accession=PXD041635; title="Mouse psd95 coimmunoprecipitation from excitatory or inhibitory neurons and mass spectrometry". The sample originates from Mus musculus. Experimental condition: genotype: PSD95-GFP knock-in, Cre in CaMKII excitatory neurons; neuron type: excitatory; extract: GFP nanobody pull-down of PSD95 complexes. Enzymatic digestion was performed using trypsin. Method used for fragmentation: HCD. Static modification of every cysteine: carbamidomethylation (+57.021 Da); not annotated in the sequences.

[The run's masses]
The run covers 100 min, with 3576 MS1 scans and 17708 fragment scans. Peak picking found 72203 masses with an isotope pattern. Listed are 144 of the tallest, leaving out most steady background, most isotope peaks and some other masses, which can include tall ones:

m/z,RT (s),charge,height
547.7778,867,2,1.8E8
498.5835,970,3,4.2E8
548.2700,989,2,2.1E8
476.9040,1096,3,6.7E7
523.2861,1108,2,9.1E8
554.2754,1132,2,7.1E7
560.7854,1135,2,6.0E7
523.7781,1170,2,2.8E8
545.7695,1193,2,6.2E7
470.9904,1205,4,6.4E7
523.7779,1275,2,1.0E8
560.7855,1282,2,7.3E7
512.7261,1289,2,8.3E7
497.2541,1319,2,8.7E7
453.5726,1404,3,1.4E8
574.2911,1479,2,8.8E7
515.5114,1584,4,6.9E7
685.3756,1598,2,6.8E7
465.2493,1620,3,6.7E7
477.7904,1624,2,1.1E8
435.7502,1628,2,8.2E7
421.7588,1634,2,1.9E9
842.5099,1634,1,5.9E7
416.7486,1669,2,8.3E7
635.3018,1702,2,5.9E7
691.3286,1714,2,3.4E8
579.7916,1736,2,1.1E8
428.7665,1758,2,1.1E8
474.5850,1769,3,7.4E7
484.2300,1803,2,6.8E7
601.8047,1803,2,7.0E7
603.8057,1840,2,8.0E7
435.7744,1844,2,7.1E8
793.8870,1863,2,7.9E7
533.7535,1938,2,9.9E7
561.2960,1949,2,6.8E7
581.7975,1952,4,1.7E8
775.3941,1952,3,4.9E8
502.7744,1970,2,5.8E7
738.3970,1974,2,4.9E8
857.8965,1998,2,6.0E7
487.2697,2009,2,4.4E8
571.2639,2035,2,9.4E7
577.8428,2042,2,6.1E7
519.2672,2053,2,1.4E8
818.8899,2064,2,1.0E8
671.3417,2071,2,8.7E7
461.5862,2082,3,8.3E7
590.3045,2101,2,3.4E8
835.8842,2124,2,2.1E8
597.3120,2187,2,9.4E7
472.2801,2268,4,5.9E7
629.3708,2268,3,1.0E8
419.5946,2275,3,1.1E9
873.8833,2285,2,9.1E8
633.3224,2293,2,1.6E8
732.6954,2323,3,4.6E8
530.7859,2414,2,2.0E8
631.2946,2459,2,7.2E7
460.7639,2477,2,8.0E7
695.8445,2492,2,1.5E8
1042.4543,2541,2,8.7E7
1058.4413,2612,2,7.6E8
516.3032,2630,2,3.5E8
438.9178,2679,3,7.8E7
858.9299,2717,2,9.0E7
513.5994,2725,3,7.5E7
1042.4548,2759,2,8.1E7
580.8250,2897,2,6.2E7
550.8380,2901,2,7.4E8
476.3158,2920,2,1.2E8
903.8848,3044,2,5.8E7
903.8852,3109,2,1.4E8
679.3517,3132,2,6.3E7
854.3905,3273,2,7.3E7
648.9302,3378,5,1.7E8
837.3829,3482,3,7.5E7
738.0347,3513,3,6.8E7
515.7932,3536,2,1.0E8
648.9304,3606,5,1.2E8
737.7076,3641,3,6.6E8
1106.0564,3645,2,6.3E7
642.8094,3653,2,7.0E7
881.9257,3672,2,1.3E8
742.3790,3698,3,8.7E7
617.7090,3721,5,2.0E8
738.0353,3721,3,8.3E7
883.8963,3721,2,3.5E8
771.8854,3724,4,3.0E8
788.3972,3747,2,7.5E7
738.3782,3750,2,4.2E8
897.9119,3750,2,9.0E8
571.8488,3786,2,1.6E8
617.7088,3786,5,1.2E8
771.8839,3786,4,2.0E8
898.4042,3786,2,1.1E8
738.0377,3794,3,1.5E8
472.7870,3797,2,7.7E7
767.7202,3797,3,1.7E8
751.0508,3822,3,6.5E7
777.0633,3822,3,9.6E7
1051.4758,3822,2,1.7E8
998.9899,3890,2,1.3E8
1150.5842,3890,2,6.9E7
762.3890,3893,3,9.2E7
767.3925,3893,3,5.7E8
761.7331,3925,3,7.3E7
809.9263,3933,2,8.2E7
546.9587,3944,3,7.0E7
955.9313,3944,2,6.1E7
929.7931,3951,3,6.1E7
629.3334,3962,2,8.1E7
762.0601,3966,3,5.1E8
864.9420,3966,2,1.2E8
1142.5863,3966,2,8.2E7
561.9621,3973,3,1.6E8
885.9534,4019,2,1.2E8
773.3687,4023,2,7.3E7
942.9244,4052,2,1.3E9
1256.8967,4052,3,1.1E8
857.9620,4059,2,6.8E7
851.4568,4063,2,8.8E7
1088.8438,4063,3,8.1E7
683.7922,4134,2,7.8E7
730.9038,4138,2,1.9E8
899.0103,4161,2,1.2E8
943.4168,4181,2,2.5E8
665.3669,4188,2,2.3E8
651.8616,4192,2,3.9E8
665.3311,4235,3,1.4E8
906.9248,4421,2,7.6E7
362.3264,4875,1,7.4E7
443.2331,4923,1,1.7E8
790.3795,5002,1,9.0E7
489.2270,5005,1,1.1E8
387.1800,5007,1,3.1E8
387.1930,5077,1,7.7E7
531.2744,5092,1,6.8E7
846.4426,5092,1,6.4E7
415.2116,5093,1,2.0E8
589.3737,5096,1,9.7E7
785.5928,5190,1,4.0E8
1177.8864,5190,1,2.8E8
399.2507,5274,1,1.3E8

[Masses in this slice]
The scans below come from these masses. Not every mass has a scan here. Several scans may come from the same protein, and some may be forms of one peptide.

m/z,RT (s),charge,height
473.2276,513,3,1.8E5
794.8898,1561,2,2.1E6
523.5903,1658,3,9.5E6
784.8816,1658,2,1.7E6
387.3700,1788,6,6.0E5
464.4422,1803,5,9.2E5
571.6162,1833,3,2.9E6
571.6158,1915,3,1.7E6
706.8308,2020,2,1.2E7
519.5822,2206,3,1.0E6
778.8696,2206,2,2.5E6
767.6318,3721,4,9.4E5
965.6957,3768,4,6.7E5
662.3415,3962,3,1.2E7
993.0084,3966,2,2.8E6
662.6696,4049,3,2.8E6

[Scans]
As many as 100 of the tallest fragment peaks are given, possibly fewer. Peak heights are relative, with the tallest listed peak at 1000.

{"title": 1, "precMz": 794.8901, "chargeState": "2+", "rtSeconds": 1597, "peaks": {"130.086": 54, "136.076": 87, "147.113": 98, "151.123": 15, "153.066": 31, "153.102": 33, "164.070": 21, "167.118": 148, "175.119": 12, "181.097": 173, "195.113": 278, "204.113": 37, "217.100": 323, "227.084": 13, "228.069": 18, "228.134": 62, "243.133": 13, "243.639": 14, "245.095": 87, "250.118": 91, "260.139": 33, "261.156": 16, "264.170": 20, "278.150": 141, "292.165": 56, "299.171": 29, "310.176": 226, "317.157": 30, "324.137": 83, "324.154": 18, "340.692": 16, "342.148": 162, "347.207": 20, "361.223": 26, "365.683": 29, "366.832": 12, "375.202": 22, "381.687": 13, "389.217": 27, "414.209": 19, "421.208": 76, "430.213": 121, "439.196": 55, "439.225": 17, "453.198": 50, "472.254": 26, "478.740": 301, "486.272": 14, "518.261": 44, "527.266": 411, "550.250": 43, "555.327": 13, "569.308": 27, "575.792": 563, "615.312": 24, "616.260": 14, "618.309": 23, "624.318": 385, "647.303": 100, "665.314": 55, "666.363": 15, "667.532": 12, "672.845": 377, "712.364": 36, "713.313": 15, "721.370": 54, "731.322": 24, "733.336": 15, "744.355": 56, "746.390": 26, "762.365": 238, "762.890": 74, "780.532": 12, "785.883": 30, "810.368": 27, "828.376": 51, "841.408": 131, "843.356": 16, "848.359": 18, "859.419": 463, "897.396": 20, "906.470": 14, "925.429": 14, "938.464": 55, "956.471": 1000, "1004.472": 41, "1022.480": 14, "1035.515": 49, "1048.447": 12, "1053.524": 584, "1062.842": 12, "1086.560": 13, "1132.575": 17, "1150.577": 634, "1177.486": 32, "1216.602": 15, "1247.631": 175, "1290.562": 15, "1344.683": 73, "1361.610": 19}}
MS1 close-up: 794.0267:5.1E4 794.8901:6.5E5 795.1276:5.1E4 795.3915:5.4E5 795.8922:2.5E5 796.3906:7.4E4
Rank 1: M(ox)PPPPPPPPPEEYK
How sure: 0.99
Source protein: IQ motif and SEC7 domain-containing protein 2 (Iqsec2, Q5DU25)
Peak identities: y1 +K (147.11) | y2 +Y (310.18) | y5 +PEE (665.31) | y6 +P (762.37) | y7 +P (859.42) | y7++ (430.21) | y8 +P (956.47) | y8++ (478.74) | y9 +P (1053.52) | y9++ (527.27) | y10++ +P (575.79) | y11 +P (1247.63) | y11++ (624.32) | y12 +P (1344.68) | y12++ (672.85) | y13++ +P (721.37) | b2 +M(ox)P (245.10) | b3 +P (342.15) | b4 +P (439.20) | y1-NH3 (130.09) | y2-H2O (292.17) | y3-H2O (421.21) | y4-H2O (550.25) | y5-H2O (647.30) | y6-H2O (744.36) | y7-H2O (841.41) | y8-H2O (938.46) | y9-H2O (1035.52) | y9-H2O++ (518.26) | y10-H2O (1132.58) | y11-H2O++ (615.31) | y13-H2O++ (712.36) | b2-CH4SO (181.10) | b2-H2O (227.08) | b3-CH4SO (278.15) | b3-H2O (324.14) | b4-CH4SO (375.20) | b5-CH4SO (472.25) | b6-CH4SO (569.31) | b7-CH4SO (666.36) | b11-CH4SO (1086.56) | a2 (217.10) | p-CH4SO++ (762.89) | p-H2O++ (785.88) | int(PP-CO) (167.12) | int(PP) (195.11) | int(PPE) (324.15) | int(PPPP) (389.22) | int(PPEE) (453.20) | int(PPPPP) (486.27) | int(PPEEY) (616.26) | int(PPPEEY) (713.31) | immonium Y (136.08)

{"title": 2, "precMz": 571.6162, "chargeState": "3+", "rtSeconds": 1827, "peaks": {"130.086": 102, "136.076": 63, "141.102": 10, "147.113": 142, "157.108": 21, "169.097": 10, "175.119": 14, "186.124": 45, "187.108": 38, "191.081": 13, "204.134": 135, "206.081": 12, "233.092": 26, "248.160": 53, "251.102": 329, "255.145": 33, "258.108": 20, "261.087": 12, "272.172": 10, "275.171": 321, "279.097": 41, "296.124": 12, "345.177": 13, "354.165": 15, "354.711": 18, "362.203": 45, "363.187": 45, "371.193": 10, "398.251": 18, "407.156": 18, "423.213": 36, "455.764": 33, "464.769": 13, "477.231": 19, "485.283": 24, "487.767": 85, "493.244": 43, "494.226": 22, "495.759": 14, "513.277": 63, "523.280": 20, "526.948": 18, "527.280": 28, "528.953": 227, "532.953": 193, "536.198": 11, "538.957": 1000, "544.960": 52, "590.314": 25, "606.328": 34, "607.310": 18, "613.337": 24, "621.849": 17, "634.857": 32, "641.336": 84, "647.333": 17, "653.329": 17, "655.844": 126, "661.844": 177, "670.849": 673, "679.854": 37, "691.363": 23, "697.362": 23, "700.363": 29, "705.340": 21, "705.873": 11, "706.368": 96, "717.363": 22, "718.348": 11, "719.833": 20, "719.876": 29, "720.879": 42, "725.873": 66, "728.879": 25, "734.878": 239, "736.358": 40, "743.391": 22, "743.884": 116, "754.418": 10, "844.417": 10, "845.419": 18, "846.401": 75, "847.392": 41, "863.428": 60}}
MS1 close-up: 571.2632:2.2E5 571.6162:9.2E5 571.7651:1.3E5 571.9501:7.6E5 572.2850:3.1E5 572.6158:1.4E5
Rank 1: RGALSSS(ph)LRDLSDAGK
How sure: 0.55
Alternatives: RGALSS(ph)SLRDLSDAGK, probability 0.40; RGALS(ph)SSLRDLSDAGK, probability 0.05
The peaks do not settle the modification site.
Source protein: IQ motif and SEC7 domain-containing protein 2 (Iqsec2, Q5DU25)
Peak identities for the leading candidate: y1 +K (147.11) | y2 +G (204.13) | y3 +A (275.17) | y5 +SD (477.23) | y6 +L (590.31) | y7 +D (705.34) | y9++ +LR (487.77) | b4 (398.25) | b5 +S (485.28) | b13++ (719.83) | y1-NH3 (130.09) | y2-H2O (186.12) | y2-NH3 (187.11) | y8-NH3 (844.42) | b7-H3PO4 (641.34) | b8-H3PO4 (754.42) | b9-H3PO4++ (455.76) | b10-H3PO4++ (513.28) | b12-H3PO4++ (613.34) | b13-H3PO4++ (670.85) | b14-H3PO4++ (706.37) | b15-H3PO4++ (734.88) | p-H3PO4+++ (538.96)

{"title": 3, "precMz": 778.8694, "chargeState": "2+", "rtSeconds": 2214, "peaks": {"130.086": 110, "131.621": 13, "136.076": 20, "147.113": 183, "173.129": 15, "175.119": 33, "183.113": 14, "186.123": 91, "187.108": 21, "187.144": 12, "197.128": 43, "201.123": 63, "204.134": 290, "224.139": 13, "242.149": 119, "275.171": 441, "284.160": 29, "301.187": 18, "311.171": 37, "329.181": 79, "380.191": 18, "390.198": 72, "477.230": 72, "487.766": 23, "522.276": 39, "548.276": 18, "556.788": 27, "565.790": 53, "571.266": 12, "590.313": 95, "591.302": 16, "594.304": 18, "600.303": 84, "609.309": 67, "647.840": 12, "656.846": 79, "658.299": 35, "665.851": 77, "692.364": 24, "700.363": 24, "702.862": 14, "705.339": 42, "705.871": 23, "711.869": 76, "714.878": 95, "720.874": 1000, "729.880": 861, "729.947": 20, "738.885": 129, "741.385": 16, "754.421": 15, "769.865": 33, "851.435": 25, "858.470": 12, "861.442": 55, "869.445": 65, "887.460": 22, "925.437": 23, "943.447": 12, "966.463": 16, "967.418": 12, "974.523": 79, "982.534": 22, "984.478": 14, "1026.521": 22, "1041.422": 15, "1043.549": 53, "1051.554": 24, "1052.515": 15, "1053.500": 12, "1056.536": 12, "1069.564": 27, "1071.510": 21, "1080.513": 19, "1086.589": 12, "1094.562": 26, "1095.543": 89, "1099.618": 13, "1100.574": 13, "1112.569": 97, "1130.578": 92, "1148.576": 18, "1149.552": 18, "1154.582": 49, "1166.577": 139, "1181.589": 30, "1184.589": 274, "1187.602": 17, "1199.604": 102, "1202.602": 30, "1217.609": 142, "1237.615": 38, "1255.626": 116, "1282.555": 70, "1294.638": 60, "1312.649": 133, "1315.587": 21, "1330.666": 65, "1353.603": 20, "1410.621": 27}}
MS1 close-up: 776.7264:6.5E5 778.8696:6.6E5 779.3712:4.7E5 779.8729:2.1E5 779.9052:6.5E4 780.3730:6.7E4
Rank 1: GALSSS(ph)LRDLSDAGK
How sure: 0.99
Source protein: IQ motif and SEC7 domain-containing protein 2 (Iqsec2, Q5DU25)
Peak identities: y1 +K (147.11) | y2 +G (204.13) | y3 +A (275.17) | y4 +D (390.20) | y5 +S (477.23) | y6 +L (590.31) | y7 +D (705.34) | y8 +R (861.44) | y9 +L (974.52) | y9++ (487.77) | y10++ +S(ph) (571.27) | y12 +SS (1315.59) | y12++ (658.30) | b3 +GAL (242.15) | b4 +S (329.18) | b9 (967.42) | b10 +L (1080.51) | b12 +SD (1282.56) | b13 +A (1353.60) | b14 +G (1410.62) | y1-NH3 (130.09) | y2-H2O (186.12) | y2-NH3 (187.11) | y10-H3PO4 (1043.55) | y10-H3PO4++ (522.28) | y11-H3PO4 (1130.58) | y11-H3PO4++ (565.79) | y12-H3PO4 (1217.61) | y12-H3PO4++ (609.31) | y13-H3PO4++ (665.85) | b3-H2O (224.14) | b4-H2O (311.17) | b8-H3PO4 (754.42) | b9-H3PO4 (869.45) | b10-H3PO4 (982.53) | b11-H3PO4 (1069.56) | b12-H3PO4 (1184.59) | b13-H3PO4 (1255.63) | b14-H3PO4 (1312.65) | a4 (301.19) | a10 (1052.52) | p-H3PO4++ (729.88) | p-H2O++ (769.87) | int(LS-CO) (173.13) | int(LS-H2O) (183.11) | int(LS) (201.12)

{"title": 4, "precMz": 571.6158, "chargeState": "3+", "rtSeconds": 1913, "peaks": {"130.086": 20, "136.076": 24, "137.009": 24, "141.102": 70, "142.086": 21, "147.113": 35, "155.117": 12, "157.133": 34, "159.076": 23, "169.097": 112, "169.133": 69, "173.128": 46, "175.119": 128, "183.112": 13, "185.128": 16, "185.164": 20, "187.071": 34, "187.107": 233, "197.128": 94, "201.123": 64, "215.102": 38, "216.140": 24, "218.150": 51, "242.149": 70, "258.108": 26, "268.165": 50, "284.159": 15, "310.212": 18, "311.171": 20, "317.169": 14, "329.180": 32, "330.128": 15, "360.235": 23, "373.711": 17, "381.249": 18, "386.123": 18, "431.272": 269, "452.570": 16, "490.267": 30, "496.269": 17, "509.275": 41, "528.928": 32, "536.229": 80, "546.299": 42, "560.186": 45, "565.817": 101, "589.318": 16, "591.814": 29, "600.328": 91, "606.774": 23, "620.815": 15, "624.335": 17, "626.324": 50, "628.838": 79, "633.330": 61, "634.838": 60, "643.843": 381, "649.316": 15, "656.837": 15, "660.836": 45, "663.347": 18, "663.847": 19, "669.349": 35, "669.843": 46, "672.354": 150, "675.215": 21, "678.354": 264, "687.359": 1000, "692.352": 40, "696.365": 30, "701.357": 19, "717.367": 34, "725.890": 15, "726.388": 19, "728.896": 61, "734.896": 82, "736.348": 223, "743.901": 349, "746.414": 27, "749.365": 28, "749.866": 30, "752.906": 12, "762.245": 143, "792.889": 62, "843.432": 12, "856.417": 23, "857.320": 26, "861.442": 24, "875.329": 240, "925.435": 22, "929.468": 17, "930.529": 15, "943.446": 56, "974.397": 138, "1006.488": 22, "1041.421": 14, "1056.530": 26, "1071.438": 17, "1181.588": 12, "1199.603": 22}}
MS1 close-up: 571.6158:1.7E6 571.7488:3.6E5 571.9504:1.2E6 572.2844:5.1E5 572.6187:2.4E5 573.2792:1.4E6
Compared with scan 3, this peptide measures about 156.10 Da heavier. Recurring here: scan 3's b3 and b4. Shifted by that mass: that scan's y2 to 360.24 (y3 here), y3 to 431.27 (y4 here), y4 to 546.30 (y5 here), y5 to 633.33 (y6 here), y6 to 746.41 (y7 here).
Rank 1: GALSSS(ph)LRDLSDAGKR
How sure: 0.99
Source protein: IQ motif and SEC7 domain-containing protein 2 (Iqsec2, Q5DU25)
Peak identities: y1 +R (175.12) | y3 +GK (360.24) | y4 +A (431.27) | y4++ (216.14) | y5 +D (546.30) | y6 +S (633.33) | y6++ (317.17) | y7 +L (746.41) | y7++ (373.71) | y8 +D (861.44) | y9++ +R (509.28) | y10++ +L (565.82) | y11++ +S(ph) (649.32) | y13++ +SS (736.35) | y14++ +L (792.89) | y14+++ (528.93) | b3 +GAL (242.15) | b4 +S (329.18) | y8-H2O (843.43) | y11-H3PO4++ (600.33) | y12-H3PO4++ (643.84) | y13-H3PO4++ (687.36) | y14-H3PO4++ (743.90) | b4-H2O (311.17) | int(AL-CO) (157.13) | int(DA-CO) (159.08) | int(LS-CO) (173.13) | int(LS-H2O) (183.11) | int(AL) (185.13) | int(DA) (187.07) | int(LS) (201.12)

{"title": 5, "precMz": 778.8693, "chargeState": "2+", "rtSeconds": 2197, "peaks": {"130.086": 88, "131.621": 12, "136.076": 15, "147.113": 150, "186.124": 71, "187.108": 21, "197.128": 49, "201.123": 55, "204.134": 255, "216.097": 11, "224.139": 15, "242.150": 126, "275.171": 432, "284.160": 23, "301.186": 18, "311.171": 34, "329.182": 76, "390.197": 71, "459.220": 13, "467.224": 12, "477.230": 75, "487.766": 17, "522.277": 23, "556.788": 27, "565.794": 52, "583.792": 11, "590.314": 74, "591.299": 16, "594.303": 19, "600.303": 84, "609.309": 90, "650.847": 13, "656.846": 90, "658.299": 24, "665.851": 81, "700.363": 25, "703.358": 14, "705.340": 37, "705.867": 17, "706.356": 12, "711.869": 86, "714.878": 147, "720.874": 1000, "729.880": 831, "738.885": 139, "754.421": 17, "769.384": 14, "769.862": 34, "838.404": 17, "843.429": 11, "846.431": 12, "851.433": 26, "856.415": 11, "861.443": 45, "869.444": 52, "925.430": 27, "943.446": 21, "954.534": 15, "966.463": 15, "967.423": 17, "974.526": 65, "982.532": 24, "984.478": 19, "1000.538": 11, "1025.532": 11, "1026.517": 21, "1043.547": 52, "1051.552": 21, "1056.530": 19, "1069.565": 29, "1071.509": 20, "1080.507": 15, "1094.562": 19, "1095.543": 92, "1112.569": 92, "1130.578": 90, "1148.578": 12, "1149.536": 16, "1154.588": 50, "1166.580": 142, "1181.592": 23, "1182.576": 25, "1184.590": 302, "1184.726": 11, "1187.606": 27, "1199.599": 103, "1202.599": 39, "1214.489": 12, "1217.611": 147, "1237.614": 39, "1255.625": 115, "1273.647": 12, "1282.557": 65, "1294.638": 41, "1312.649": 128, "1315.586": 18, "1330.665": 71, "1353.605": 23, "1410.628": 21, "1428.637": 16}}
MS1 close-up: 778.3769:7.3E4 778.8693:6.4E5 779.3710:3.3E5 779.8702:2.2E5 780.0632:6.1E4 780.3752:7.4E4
The same precursor as scan 3 and at about the same time. The peaks in common include that scan's y5, y6, y7, y8, y9, y9++, y12 and y12++.
Rank 1: GALSSS(ph)LRDLSDAGK
How sure: 0.98
Source protein: IQ motif and SEC7 domain-containing protein 2 (Iqsec2, Q5DU25)
Peak identities: y1 +K (147.11) | y2 +G (204.13) | y3 +A (275.17) | y4 +D (390.20) | y5 +S (477.23) | y6 +L (590.31) | y7 +D (705.34) | y8 +R (861.44) | y9 +L (974.53) | y9++ (487.77) | y12 +SSS(ph) (1315.59) | y12++ (658.30) | b3 +GAL (242.15) | b4 +S (329.18) | b9 (967.42) | b10 +L (1080.51) | b12 +SD (1282.56) | b13 +A (1353.61) | b14 +G (1410.63) | y1-NH3 (130.09) | y2-H2O (186.12) | y2-NH3 (187.11) | y5-H2O (459.22) | y8-H2O (843.43) | y10-H3PO4 (1043.55) | y10-H3PO4++ (522.28) | y11-H3PO4 (1130.58) | y11-H3PO4++ (565.79) | y12-H3PO4 (1217.61) | y12-H3PO4++ (609.31) | y13-H3PO4++ (665.85) | b3-H2O (224.14) | b4-H2O (311.17) | b8-H3PO4 (754.42) | b9-H3PO4 (869.44) | b10-H3PO4 (982.53) | b11-H3PO4 (1069.57) | b11-H2O (1149.54) | b12-H3PO4 (1184.59) | b13-H3PO4 (1255.63) | b14-H3PO4 (1312.65) | a4 (301.19) | p-H3PO4++ (729.88) | p-H2O++ (769.86) | int(LS) (201.12)

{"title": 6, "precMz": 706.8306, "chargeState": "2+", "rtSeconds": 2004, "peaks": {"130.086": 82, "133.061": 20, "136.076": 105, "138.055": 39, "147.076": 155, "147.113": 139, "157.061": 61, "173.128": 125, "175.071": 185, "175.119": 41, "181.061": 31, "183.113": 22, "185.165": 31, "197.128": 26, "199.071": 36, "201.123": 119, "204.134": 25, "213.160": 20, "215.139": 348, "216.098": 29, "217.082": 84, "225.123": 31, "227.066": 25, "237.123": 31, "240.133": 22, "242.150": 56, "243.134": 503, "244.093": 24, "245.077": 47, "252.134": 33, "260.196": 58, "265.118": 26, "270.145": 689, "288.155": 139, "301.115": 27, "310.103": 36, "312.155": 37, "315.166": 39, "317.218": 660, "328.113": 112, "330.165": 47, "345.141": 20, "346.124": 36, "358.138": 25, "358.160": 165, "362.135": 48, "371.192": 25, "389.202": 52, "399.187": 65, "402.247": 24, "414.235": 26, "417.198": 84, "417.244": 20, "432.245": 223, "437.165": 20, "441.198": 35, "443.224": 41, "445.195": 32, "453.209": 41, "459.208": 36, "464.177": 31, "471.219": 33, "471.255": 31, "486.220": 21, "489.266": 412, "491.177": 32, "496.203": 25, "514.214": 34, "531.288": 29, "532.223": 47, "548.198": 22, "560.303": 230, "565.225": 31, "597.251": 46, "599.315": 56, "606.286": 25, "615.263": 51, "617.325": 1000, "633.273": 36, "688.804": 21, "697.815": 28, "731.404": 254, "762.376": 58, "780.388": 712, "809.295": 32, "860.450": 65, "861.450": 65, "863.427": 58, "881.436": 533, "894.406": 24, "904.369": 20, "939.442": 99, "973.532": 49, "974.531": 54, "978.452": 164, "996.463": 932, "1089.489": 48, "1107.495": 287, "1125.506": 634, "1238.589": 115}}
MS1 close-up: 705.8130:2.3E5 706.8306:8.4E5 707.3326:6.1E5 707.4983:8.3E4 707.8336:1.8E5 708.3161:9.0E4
Rank 1: SSLEDTYGAGDGLK
How sure: 0.99
Source protein: IQ motif and SEC7 domain-containing protein 2 (Iqsec2, Q5DU25)
Peak identities: y1 +K (147.11) | y2 +L (260.20) | y3 +G (317.22) | y4 +D (432.25) | y5 +G (489.27) | y6 +A (560.30) | y7 +G (617.33) | y8 +Y (780.39) | y9 +T (881.44) | y10 +D (996.46) | y11 +E (1125.51) | y12 +L (1238.59) | b2 +SS (175.07) | b3 +L (288.16) | b4 +E (417.20) | b5 +D (532.22) | b6 +T (633.27) | y1-NH3 (130.09) | y4-H2O (414.24) | y5-H2O (471.26) | y7-H2O (599.32) | y8-H2O (762.38) | y9-H2O (863.43) | y10-H2O (978.45) | y11-H2O (1107.50) | b2-H2O (157.06) | b3-H2O (270.15) | b4-H2O (399.19) | b5-H2O (514.21) | b6-H2O (615.26) | a2 (147.08) | a4 (389.20) | int(SL-CO) (173.13) | int(SL-H2O) (183.11) | int(DT-H2O) (199.07) | int(SL) (201.12) | int(LE-CO) (215.14) | int(DT) (217.08) | int(LE-H2O) (225.12) | int(ED-H2O) (227.07) | int(TY-CO) (237.12) | int(LE) (243.13) | int(AGD) (244.09) | int(ED) (245.08) | int(TY) (265.12) | int(GAGD) (301.12) | int(SLE-H2O) (312.16) | int(EDT-H2O) (328.11) | int(SLE) (330.17) | int(EDT) (346.12) | int(LED) (358.16) | int(DTYG) (437.17) | int(SLED) (445.20) | int(LEDT) (459.21) | immonium Y (136.08)

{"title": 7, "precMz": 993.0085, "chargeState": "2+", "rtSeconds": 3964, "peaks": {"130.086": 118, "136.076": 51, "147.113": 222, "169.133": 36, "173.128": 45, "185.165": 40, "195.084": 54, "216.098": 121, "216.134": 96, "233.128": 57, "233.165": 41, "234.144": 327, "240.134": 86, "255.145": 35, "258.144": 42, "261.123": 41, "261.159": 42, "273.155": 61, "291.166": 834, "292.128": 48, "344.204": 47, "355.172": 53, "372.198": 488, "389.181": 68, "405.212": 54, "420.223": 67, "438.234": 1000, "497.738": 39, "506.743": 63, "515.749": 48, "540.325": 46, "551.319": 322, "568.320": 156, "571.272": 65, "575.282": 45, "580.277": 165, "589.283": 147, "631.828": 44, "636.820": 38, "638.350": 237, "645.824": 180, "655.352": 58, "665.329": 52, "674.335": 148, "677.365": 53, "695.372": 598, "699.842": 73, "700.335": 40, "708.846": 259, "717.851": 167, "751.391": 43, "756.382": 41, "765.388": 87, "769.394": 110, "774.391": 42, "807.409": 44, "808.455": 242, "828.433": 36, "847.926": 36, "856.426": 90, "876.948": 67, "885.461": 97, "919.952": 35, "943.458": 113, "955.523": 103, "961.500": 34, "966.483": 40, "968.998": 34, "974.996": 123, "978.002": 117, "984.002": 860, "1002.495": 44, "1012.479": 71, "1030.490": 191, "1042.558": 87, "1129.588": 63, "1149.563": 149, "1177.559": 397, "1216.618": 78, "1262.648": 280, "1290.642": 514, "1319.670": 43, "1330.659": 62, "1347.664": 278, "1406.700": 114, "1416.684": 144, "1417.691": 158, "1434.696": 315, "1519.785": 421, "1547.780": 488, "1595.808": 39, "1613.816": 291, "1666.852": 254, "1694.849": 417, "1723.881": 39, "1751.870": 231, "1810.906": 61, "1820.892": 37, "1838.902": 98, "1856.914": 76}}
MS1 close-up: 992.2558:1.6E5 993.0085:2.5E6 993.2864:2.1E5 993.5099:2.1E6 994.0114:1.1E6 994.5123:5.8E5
Rank 1: SQRPVSNSSSFLGSLFGSK
How sure: 0.99
Source protein: IQ motif and SEC7 domain-containing protein 2 (Iqsec2, Q5DU25)
Peak identities: y1 +K (147.11) | y2 +S (234.14) | y3 +G (291.17) | y4 +F (438.23) | y5 +L (551.32) | y6 +S (638.35) | y7 +G (695.37) | y8 +L (808.46) | y9 +F (955.52) | y10 +S (1042.56) | y11 +S (1129.59) | y12 +S (1216.62) | y13 +N (1330.66) | y14 +S (1417.69) | y16 +PV (1613.82) | y16++ (807.41) | y17++ +R (885.46) | b2 +SQ (216.10) | b3 +R (372.20) | b5 +PV (568.32) | b6 +S (655.35) | b7 +N (769.39) | b8 +S (856.43) | b9 +S (943.46) | b10 +S (1030.49) | b10++ (515.75) | b11 +F (1177.56) | b11++ (589.28) | b12 +L (1290.64) | b12++ (645.82) | b13 +G (1347.66) | b13++ (674.34) | b14 +S (1434.70) | b14++ (717.85) | b15 +L (1547.78) | b15++ (774.39) | b16 +F (1694.85) | b16++ (847.93) | b17 +G (1751.87) | b18 +S (1838.90) | b18++ (919.95) | y1-NH3 (130.09) | y2-H2O (216.13) | y3-H2O (273.16) | y4-H2O (420.22) | y7-H2O (677.37) | y16-H2O (1595.81) | y17-NH3++ (876.95) | b3-NH3 (355.17) | b7-H2O (751.39) | b10-H2O (1012.48) | b10-H2O++ (506.74) | b11-H2O++ (580.28) | b12-H2O++ (636.82) | b13-H2O++ (665.33) | b14-H2O (1416.68) | b14-H2O++ (708.85) | b15-H2O++ (765.39) | b18-H2O (1820.89) | a3 (344.20) | a5 (540.33) | a8 (828.43) | a10 (1002.50) | a11 (1149.56) | a12 (1262.65) | a13 (1319.67) | a14 (1406.70) | a15 (1519.79) | a16 (1666.85) | a17 (1723.88) | a18 (1810.91) | p-H2O++ (984.00) | int(FL-CO) (233.17) | int(LGS-H2O) (240.13) | int(LGS) (258.14) | int(FL) (261.16) | int(FGS) (292.13) | int(SFLG) (405.21)

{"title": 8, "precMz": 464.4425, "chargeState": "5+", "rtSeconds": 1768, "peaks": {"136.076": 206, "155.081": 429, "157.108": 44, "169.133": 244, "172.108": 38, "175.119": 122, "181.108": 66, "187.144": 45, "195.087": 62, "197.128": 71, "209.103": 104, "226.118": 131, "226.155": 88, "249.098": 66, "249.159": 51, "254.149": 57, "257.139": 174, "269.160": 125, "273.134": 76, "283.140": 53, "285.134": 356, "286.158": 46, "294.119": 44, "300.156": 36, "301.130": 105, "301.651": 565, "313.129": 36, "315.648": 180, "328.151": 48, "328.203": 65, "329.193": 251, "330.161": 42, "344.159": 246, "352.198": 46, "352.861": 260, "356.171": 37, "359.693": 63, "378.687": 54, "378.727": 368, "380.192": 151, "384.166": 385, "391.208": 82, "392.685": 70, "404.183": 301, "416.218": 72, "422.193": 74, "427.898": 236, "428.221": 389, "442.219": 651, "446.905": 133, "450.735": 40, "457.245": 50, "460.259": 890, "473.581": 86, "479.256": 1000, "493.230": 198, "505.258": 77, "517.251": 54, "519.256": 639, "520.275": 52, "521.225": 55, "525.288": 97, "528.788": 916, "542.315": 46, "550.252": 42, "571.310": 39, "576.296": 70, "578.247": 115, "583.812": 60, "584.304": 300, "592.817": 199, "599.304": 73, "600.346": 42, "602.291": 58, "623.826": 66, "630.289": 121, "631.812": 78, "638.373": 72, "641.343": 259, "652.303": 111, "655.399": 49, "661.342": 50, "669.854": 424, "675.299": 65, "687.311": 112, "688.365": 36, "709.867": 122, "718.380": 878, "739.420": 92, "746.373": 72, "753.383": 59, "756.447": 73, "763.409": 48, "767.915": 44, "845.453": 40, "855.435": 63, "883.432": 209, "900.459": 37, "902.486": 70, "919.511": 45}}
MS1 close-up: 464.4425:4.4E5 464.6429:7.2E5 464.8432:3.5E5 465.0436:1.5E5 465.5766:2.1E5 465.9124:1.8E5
Rank 1: HFHAHGPVPGPQHYTLGRPGR
How sure: 0.99
Source protein: IQ motif and SEC7 domain-containing protein 2 (Iqsec2, Q5DU25)
Peak identities: y1 +R (175.12) | y3 +PG (329.19) | y5 +GR (542.32) | y6 +L (655.40) | y6++ (328.20) | y7 +T (756.45) | y7++ (378.73) | y8 +Y (919.51) | y8++ (460.26) | y9++ +H (528.79) | y9+++ (352.86) | y10++ +Q (592.82) | y11++ +P (641.34) | y11+++ (427.90) | y12++ +G (669.85) | y12+++ (446.91) | y13++ +P (718.38) | y13+++ (479.26) | y14++ +V (767.92) | b2 +HF (285.13) | b3 +H (422.19) | b4 +A (493.23) | b5 +H (630.29) | b5++ (315.65) | b6 +G (687.31) | b6++ (344.16) | b7++ +P (392.69) | b8 +V (883.43) | b8++ (442.22) | b10++ +PG (519.26) | b12++ +PQ (631.81) | y1-H2O (157.11) | y5-NH3 (525.29) | y6-NH3 (638.37) | y7-NH3 (739.42) | y8-NH3 (902.49) | y9-NH3++ (520.28) | y10-H2O++ (583.81) | y10-NH3++ (584.30) | y12-NH3++ (661.34) | y13-NH3++ (709.87) | b3-H2O (404.18) | a2 (257.14) | a5 (602.29) | a8 (855.44) | int(GP) (155.08) | int(PV-CO) (169.13) | int(HA-CO) (181.11) | int(HG) (195.09) | int(PV) (197.13) | int(HA) (209.10) | int(PQ) (226.12) | int(GPV) (254.15) | int(HY-CO) (273.13) | int(GPQ) (283.14) | int(HY) (301.13) | int(FHA) (356.17) | int(PGPQ) (380.19) | int(HGPV) (391.21) | int(PGPQH) (517.25) | immonium Y (136.08)

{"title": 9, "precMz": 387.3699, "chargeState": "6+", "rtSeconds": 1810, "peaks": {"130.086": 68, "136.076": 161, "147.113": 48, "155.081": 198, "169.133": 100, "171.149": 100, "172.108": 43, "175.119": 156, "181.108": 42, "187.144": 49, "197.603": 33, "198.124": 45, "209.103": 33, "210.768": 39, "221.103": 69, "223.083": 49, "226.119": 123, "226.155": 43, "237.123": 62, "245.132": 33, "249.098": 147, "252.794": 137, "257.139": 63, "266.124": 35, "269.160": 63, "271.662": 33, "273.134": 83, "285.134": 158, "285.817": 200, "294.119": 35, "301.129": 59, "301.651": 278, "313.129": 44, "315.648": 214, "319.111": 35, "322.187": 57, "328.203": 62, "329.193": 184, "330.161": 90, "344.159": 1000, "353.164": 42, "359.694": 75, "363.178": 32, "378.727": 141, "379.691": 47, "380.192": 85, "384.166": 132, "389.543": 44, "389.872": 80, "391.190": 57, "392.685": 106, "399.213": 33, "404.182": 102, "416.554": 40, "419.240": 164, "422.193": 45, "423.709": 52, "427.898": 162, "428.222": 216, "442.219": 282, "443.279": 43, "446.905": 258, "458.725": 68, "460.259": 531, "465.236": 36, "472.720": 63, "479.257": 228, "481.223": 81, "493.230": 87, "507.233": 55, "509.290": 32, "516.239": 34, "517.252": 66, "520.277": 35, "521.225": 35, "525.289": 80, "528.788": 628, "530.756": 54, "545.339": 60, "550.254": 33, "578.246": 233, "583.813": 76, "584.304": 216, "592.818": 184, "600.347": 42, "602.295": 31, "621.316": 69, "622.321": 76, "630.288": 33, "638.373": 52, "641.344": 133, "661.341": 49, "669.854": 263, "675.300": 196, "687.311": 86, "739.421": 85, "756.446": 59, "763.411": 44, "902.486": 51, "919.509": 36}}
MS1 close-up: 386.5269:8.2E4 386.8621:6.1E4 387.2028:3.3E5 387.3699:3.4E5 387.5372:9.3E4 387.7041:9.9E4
Rank 1: HFHAHGPVPGPQHYTLGRPGR with an M+1 precursor
How sure: 0.99
Source protein: IQ motif and SEC7 domain-containing protein 2 (Iqsec2, Q5DU25)
Peak identities: y1 +R (175.12) | y3 +PG (329.19) | y5++ +GR (271.66) | y6++ +L (328.20) | y7 +T (756.45) | y7++ (378.73) | y8 +Y (919.51) | y8++ (460.26) | y9++ +H (528.79) | y10++ +Q (592.82) | y11++ +P (641.34) | y11+++ (427.90) | y12++ +G (669.85) | y12+++ (446.91) | y13+++ +P (479.26) | b2 +HF (285.13) | b3 +H (422.19) | b4 +A (493.23) | b5 +H (630.29) | b5++ (315.65) | b5+++ (210.77) | b6 +G (687.31) | b6++ (344.16) | b7++ +P (392.69) | b8++ +V (442.22) | y5-NH3 (525.29) | y6-NH3 (638.37) | y7-NH3 (739.42) | y8-NH3 (902.49) | y9-NH3++ (520.28) | y10-H2O++ (583.81) | y10-NH3++ (584.30) | y12-NH3++ (661.34) | b3-H2O (404.18) | a2 (257.14) | a4 (465.24) | a5 (602.30) | int(GP) (155.08) | int(HA-CO) (181.11) | int(PQ-CO) (198.12) | int(HA) (209.10) | int(PQ) (226.12) | int(QH) (266.12) | int(HY-CO) (273.13) | int(HY) (301.13) | int(PQH) (363.18) | int(PGPQ) (380.19) | int(PGPQH) (517.25) | immonium Y (136.08)

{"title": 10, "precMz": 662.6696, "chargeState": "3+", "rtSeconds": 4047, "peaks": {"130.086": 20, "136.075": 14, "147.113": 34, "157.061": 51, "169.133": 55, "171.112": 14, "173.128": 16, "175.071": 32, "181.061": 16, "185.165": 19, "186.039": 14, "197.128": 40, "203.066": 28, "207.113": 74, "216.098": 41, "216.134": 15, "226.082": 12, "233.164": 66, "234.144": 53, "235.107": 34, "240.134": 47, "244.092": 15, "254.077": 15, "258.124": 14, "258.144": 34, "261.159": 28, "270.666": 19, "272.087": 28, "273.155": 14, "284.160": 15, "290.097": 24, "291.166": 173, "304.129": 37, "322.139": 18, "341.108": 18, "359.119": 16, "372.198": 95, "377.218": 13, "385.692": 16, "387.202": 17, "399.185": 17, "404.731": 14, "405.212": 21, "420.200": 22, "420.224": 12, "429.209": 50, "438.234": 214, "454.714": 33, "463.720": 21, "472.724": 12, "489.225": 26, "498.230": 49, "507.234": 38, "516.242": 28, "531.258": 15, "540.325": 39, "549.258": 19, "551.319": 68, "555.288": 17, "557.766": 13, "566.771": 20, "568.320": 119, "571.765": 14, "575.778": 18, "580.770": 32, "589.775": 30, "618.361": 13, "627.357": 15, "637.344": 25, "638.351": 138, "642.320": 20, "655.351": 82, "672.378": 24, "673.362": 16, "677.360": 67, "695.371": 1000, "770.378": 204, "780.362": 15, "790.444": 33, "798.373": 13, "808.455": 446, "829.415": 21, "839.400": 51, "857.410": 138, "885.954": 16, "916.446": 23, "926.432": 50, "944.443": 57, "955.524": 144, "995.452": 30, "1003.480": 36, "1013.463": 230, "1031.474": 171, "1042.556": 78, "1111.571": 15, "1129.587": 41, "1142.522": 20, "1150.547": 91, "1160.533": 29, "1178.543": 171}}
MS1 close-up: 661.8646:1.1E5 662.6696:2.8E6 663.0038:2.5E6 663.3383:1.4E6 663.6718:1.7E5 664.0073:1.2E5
Relative to scan 7, the neutral mass is about 0.98 Da heavier. Shared peaks include that scan's y4, y5, y6, y7, y8, y9, y10 and y11. Moved by the same mass, divided by the ion's charge: scan 7's b7 to 770.38, b8 to 857.41, b9 to 944.44, b10 to 1031.47, b10++ to 516.24.
Rank 1: SQRPVSN(deam)SSSFLGSLFGSK
How sure: 0.99
Source protein: IQ motif and SEC7 domain-containing protein 2 (Iqsec2, Q5DU25)
Peak identities: y1 +K (147.11) | y2 +S (234.14) | y3 +G (291.17) | y4 +F (438.23) | y5 +L (551.32) | y6 +S (638.35) | y7 +G (695.37) | y8 +L (808.46) | y8++ (404.73) | y9 +F (955.52) | y10 +S (1042.56) | y11 +S (1129.59) | y17++ (885.95) | b2 +SQ (216.10) | b3 +R (372.20) | b5 +PV (568.32) | b6 +S (655.35) | b7 +N(deam) (770.38) | b7++ (385.69) | b8 +S (857.41) | b8++ (429.21) | b9 +S (944.44) | b9++ (472.72) | b10 +S (1031.47) | b10++ (516.24) | b11 +F (1178.54) | b11++ (589.78) | y1-NH3 (130.09) | y2-H2O (216.13) | y3-H2O (273.16) | y4-H2O (420.22) | y7-H2O (677.36) | y8-H2O (790.44) | y11-H2O (1111.57) | b6-H2O (637.34) | b8-H2O (839.40) | b8-H2O++ (420.20) | b9-H2O (926.43) | b9-H2O++ (463.72) | b10-H2O (1013.46) | b10-H2O++ (507.23) | b11-H2O (1160.53) | b11-H2O++ (580.77) | a5 (540.33) | a6 (627.36) | a8 (829.42) | a9 (916.45) | a10 (1003.48) | a11 (1150.55) | int(SS-H2O) (157.06) | int(PV-CO) (169.13) | int(LG) (171.11) | int(SS) (175.07) | int(PV) (197.13) | int(SN(deam)) (203.07) | int(SF-CO) (207.11) | int(FL-CO) (233.16) | int(SF) (235.11) | int(LGS-H2O) (240.13) | int(LGS) (258.14) | int(FL) (261.16) | int(SN(deam)S-H2O) (272.09) | int(PVS) (284.16) | int(SN(deam)S) (290.10) | int(SSF-H2O) (304.13) | int(SSF) (322.14) | int(PVSN(deam)) (399.19) | int(SFLG) (405.21)

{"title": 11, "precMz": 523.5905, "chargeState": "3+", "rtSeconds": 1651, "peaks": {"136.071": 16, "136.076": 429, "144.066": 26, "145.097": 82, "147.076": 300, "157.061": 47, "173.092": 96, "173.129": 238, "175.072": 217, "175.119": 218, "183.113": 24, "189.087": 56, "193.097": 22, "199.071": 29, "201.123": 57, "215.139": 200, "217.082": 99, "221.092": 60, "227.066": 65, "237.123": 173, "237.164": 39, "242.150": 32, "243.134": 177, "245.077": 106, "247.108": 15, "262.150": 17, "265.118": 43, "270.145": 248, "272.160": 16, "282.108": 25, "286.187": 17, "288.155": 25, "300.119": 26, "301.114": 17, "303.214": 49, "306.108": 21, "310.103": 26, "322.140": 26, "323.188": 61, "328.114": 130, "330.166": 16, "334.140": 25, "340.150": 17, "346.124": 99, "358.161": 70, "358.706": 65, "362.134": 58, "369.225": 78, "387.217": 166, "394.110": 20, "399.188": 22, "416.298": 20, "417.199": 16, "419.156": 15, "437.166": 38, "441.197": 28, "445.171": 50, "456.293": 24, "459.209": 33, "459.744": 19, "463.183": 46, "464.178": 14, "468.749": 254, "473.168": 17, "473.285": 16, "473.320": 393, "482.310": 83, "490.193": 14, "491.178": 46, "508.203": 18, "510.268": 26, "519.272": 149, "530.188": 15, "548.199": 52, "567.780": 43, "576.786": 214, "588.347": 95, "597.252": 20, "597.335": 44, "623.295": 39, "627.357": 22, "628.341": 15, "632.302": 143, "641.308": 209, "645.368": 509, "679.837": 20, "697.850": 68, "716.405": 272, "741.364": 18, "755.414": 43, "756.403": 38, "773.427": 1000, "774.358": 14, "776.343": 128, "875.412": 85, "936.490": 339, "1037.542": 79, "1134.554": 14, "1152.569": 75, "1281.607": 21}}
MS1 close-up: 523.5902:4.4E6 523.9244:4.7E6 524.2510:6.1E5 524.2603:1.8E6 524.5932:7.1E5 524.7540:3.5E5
Relative to scan 6, the neutral mass is about 156.10 Da heavier. Recurring here: scan 6's b2, b3 and b4. Moved by the same mass: that scan's y1 to 303.21 (y2 here), y2 to 416.30 (y3 here), y3 to 473.32 (y4 here), y4 to 588.35 (y5 here), y5 to 645.37 (y6 here).
Rank 1: SSLEDTYGAGDGLKR
How sure: 0.99
Source protein: IQ motif and SEC7 domain-containing protein 2 (Iqsec2, Q5DU25)
Peak identities: y1 +R (175.12) | y2 +K (303.21) | y3 +L (416.30) | y4 +G (473.32) | y4++ (237.16) | y5 +D (588.35) | y6 +G (645.37) | y6++ (323.19) | y7 +A (716.41) | y7++ (358.71) | y8 +G (773.43) | y8++ (387.22) | y9 +Y (936.49) | y9++ (468.75) | y10 +T (1037.54) | y10++ (519.27) | y11 +D (1152.57) | y11++ (576.79) | y12 +E (1281.61) | y12++ (641.31) | y13++ +L (697.85) | y14++ +S (741.36) | b2 +SS (175.07) | b3 +L (288.16) | b4 +E (417.20) | y2-NH3 (286.19) | y4-NH3 (456.29) | y6-H2O (627.36) | y6-NH3 (628.34) | y8-H2O (755.41) | y8-NH3 (756.40) | y9-H2O++ (459.74) | y10-H2O++ (510.27) | y11-H2O (1134.55) | y11-H2O++ (567.78) | y12-H2O++ (632.30) | b2-H2O (157.06) | b3-H2O (270.15) | b4-H2O (399.19) | a2 (147.08) | int(SL-CO) (173.13) | int(SL-H2O) (183.11) | int(DT-CO) (189.09) | int(YG-CO) (193.10) | int(DT-H2O) (199.07) | int(SL) (201.12) | int(LE-CO) (215.14) | int(DT) (217.08) | int(YG) (221.09) | int(ED-H2O) (227.07) | int(TY-CO) (237.12) | int(LE) (243.13) | int(ED) (245.08) | int(TY-H2O) (247.11) | int(TY) (265.12) | int(GAGD) (301.11) | int(TYG) (322.14) | int(EDT-H2O) (328.11) | int(SLE) (330.17) | int(LED-H2O) (340.15) | int(EDT) (346.12) | int(LED) (358.16) | int(DTYG) (437.17) | int(LEDT) (459.21) | immonium Y (136.08)

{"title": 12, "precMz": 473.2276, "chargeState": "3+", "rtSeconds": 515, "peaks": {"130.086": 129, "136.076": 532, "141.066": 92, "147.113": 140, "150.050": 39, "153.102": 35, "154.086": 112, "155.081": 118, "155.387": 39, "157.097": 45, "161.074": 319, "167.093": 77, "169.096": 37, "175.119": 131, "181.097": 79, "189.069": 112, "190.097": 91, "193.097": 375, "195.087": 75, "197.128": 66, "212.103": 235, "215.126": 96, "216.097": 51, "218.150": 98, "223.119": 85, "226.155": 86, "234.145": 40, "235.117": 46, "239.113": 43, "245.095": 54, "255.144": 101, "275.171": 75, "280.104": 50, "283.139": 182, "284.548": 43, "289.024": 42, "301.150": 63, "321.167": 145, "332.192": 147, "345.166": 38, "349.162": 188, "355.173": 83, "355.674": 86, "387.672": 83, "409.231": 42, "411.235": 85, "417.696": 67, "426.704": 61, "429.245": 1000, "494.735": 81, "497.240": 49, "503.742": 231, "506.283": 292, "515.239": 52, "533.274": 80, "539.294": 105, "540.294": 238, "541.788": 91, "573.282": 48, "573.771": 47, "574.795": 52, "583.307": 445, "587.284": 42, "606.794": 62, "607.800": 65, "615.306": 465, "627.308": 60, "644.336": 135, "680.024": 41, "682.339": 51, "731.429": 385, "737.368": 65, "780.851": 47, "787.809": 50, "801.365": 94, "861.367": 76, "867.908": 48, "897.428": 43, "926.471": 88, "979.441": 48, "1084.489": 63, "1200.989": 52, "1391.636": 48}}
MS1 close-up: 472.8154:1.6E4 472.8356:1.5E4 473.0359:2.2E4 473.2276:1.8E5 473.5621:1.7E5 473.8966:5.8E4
Rank 1: GMM(ox)RPNASQPGGAK
How sure: 0.98
Source protein: IQ motif and SEC7 domain-containing protein 2 (Iqsec2, Q5DU25)
Peak identities: y1 +K (147.11) | y2 +A (218.15) | y3 +G (275.17) | y4 +G (332.19) | y5 +P (429.25) | y5++ (215.13) | y7 +SQ (644.34) | y10 +PNA (926.47) | y11++ +R (541.79) | y12++ +M(ox) (615.31) | b2 +GM (189.07) | b7++ (387.67) | b8 +S (861.37) | y1-NH3 (130.09) | y7-NH3 (627.31) | y11-NH3++ (533.27) | y12-CH4SO++ (583.31) | y12-NH3++ (606.79) | a2 (161.07) | int(PGG) (212.10) | int(PNA) (283.14) | int(M(ox)RPN) (515.24)

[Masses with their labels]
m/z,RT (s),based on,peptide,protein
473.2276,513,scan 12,GMM(ox)RPNASQPGGAK,Iqsec2
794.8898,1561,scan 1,M(ox)PPPPPPPPPEEYK,Iqsec2
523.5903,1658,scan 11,SSLEDTYGAGDGLKR,Iqsec2
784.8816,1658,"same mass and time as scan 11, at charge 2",SSLEDTYGAGDGLKR,Iqsec2
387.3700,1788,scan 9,HFHAHGPVPGPQHYTLGRPGR with an M+1 precursor,Iqsec2
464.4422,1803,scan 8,HFHAHGPVPGPQHYTLGRPGR,Iqsec2
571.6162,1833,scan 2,RGALSSS(ph)LRDLSDAGK (site uncertain),Iqsec2
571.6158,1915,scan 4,GALSSS(ph)LRDLSDAGKR,Iqsec2
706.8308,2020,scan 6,SSLEDTYGAGDGLK,Iqsec2
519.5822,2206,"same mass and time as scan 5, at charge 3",GALSSS(ph)LRDLSDAGK,Iqsec2
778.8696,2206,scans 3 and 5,GALSSS(ph)LRDLSDAGK,Iqsec2
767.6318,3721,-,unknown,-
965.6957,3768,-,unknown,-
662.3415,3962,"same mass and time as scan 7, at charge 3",SQRPVSNSSSFLGSLFGSK,Iqsec2
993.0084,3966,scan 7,SQRPVSNSSSFLGSLFGSK,Iqsec2
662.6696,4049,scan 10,SQRPVSN(deam)SSSFLGSLFGSK,Iqsec2

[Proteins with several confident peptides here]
- Scans 1, 2, 3, 4, 5, 6, 7, 8, 9, 10, 11 and 12: 9 peptides of IQ motif and SEC7 domain-containing protein 2 (Iqsec2, Q5DU25). These scans cover residues 1090-1103, 1113-1143, 1170-1202 and 1311-1331 of its 1478 residues.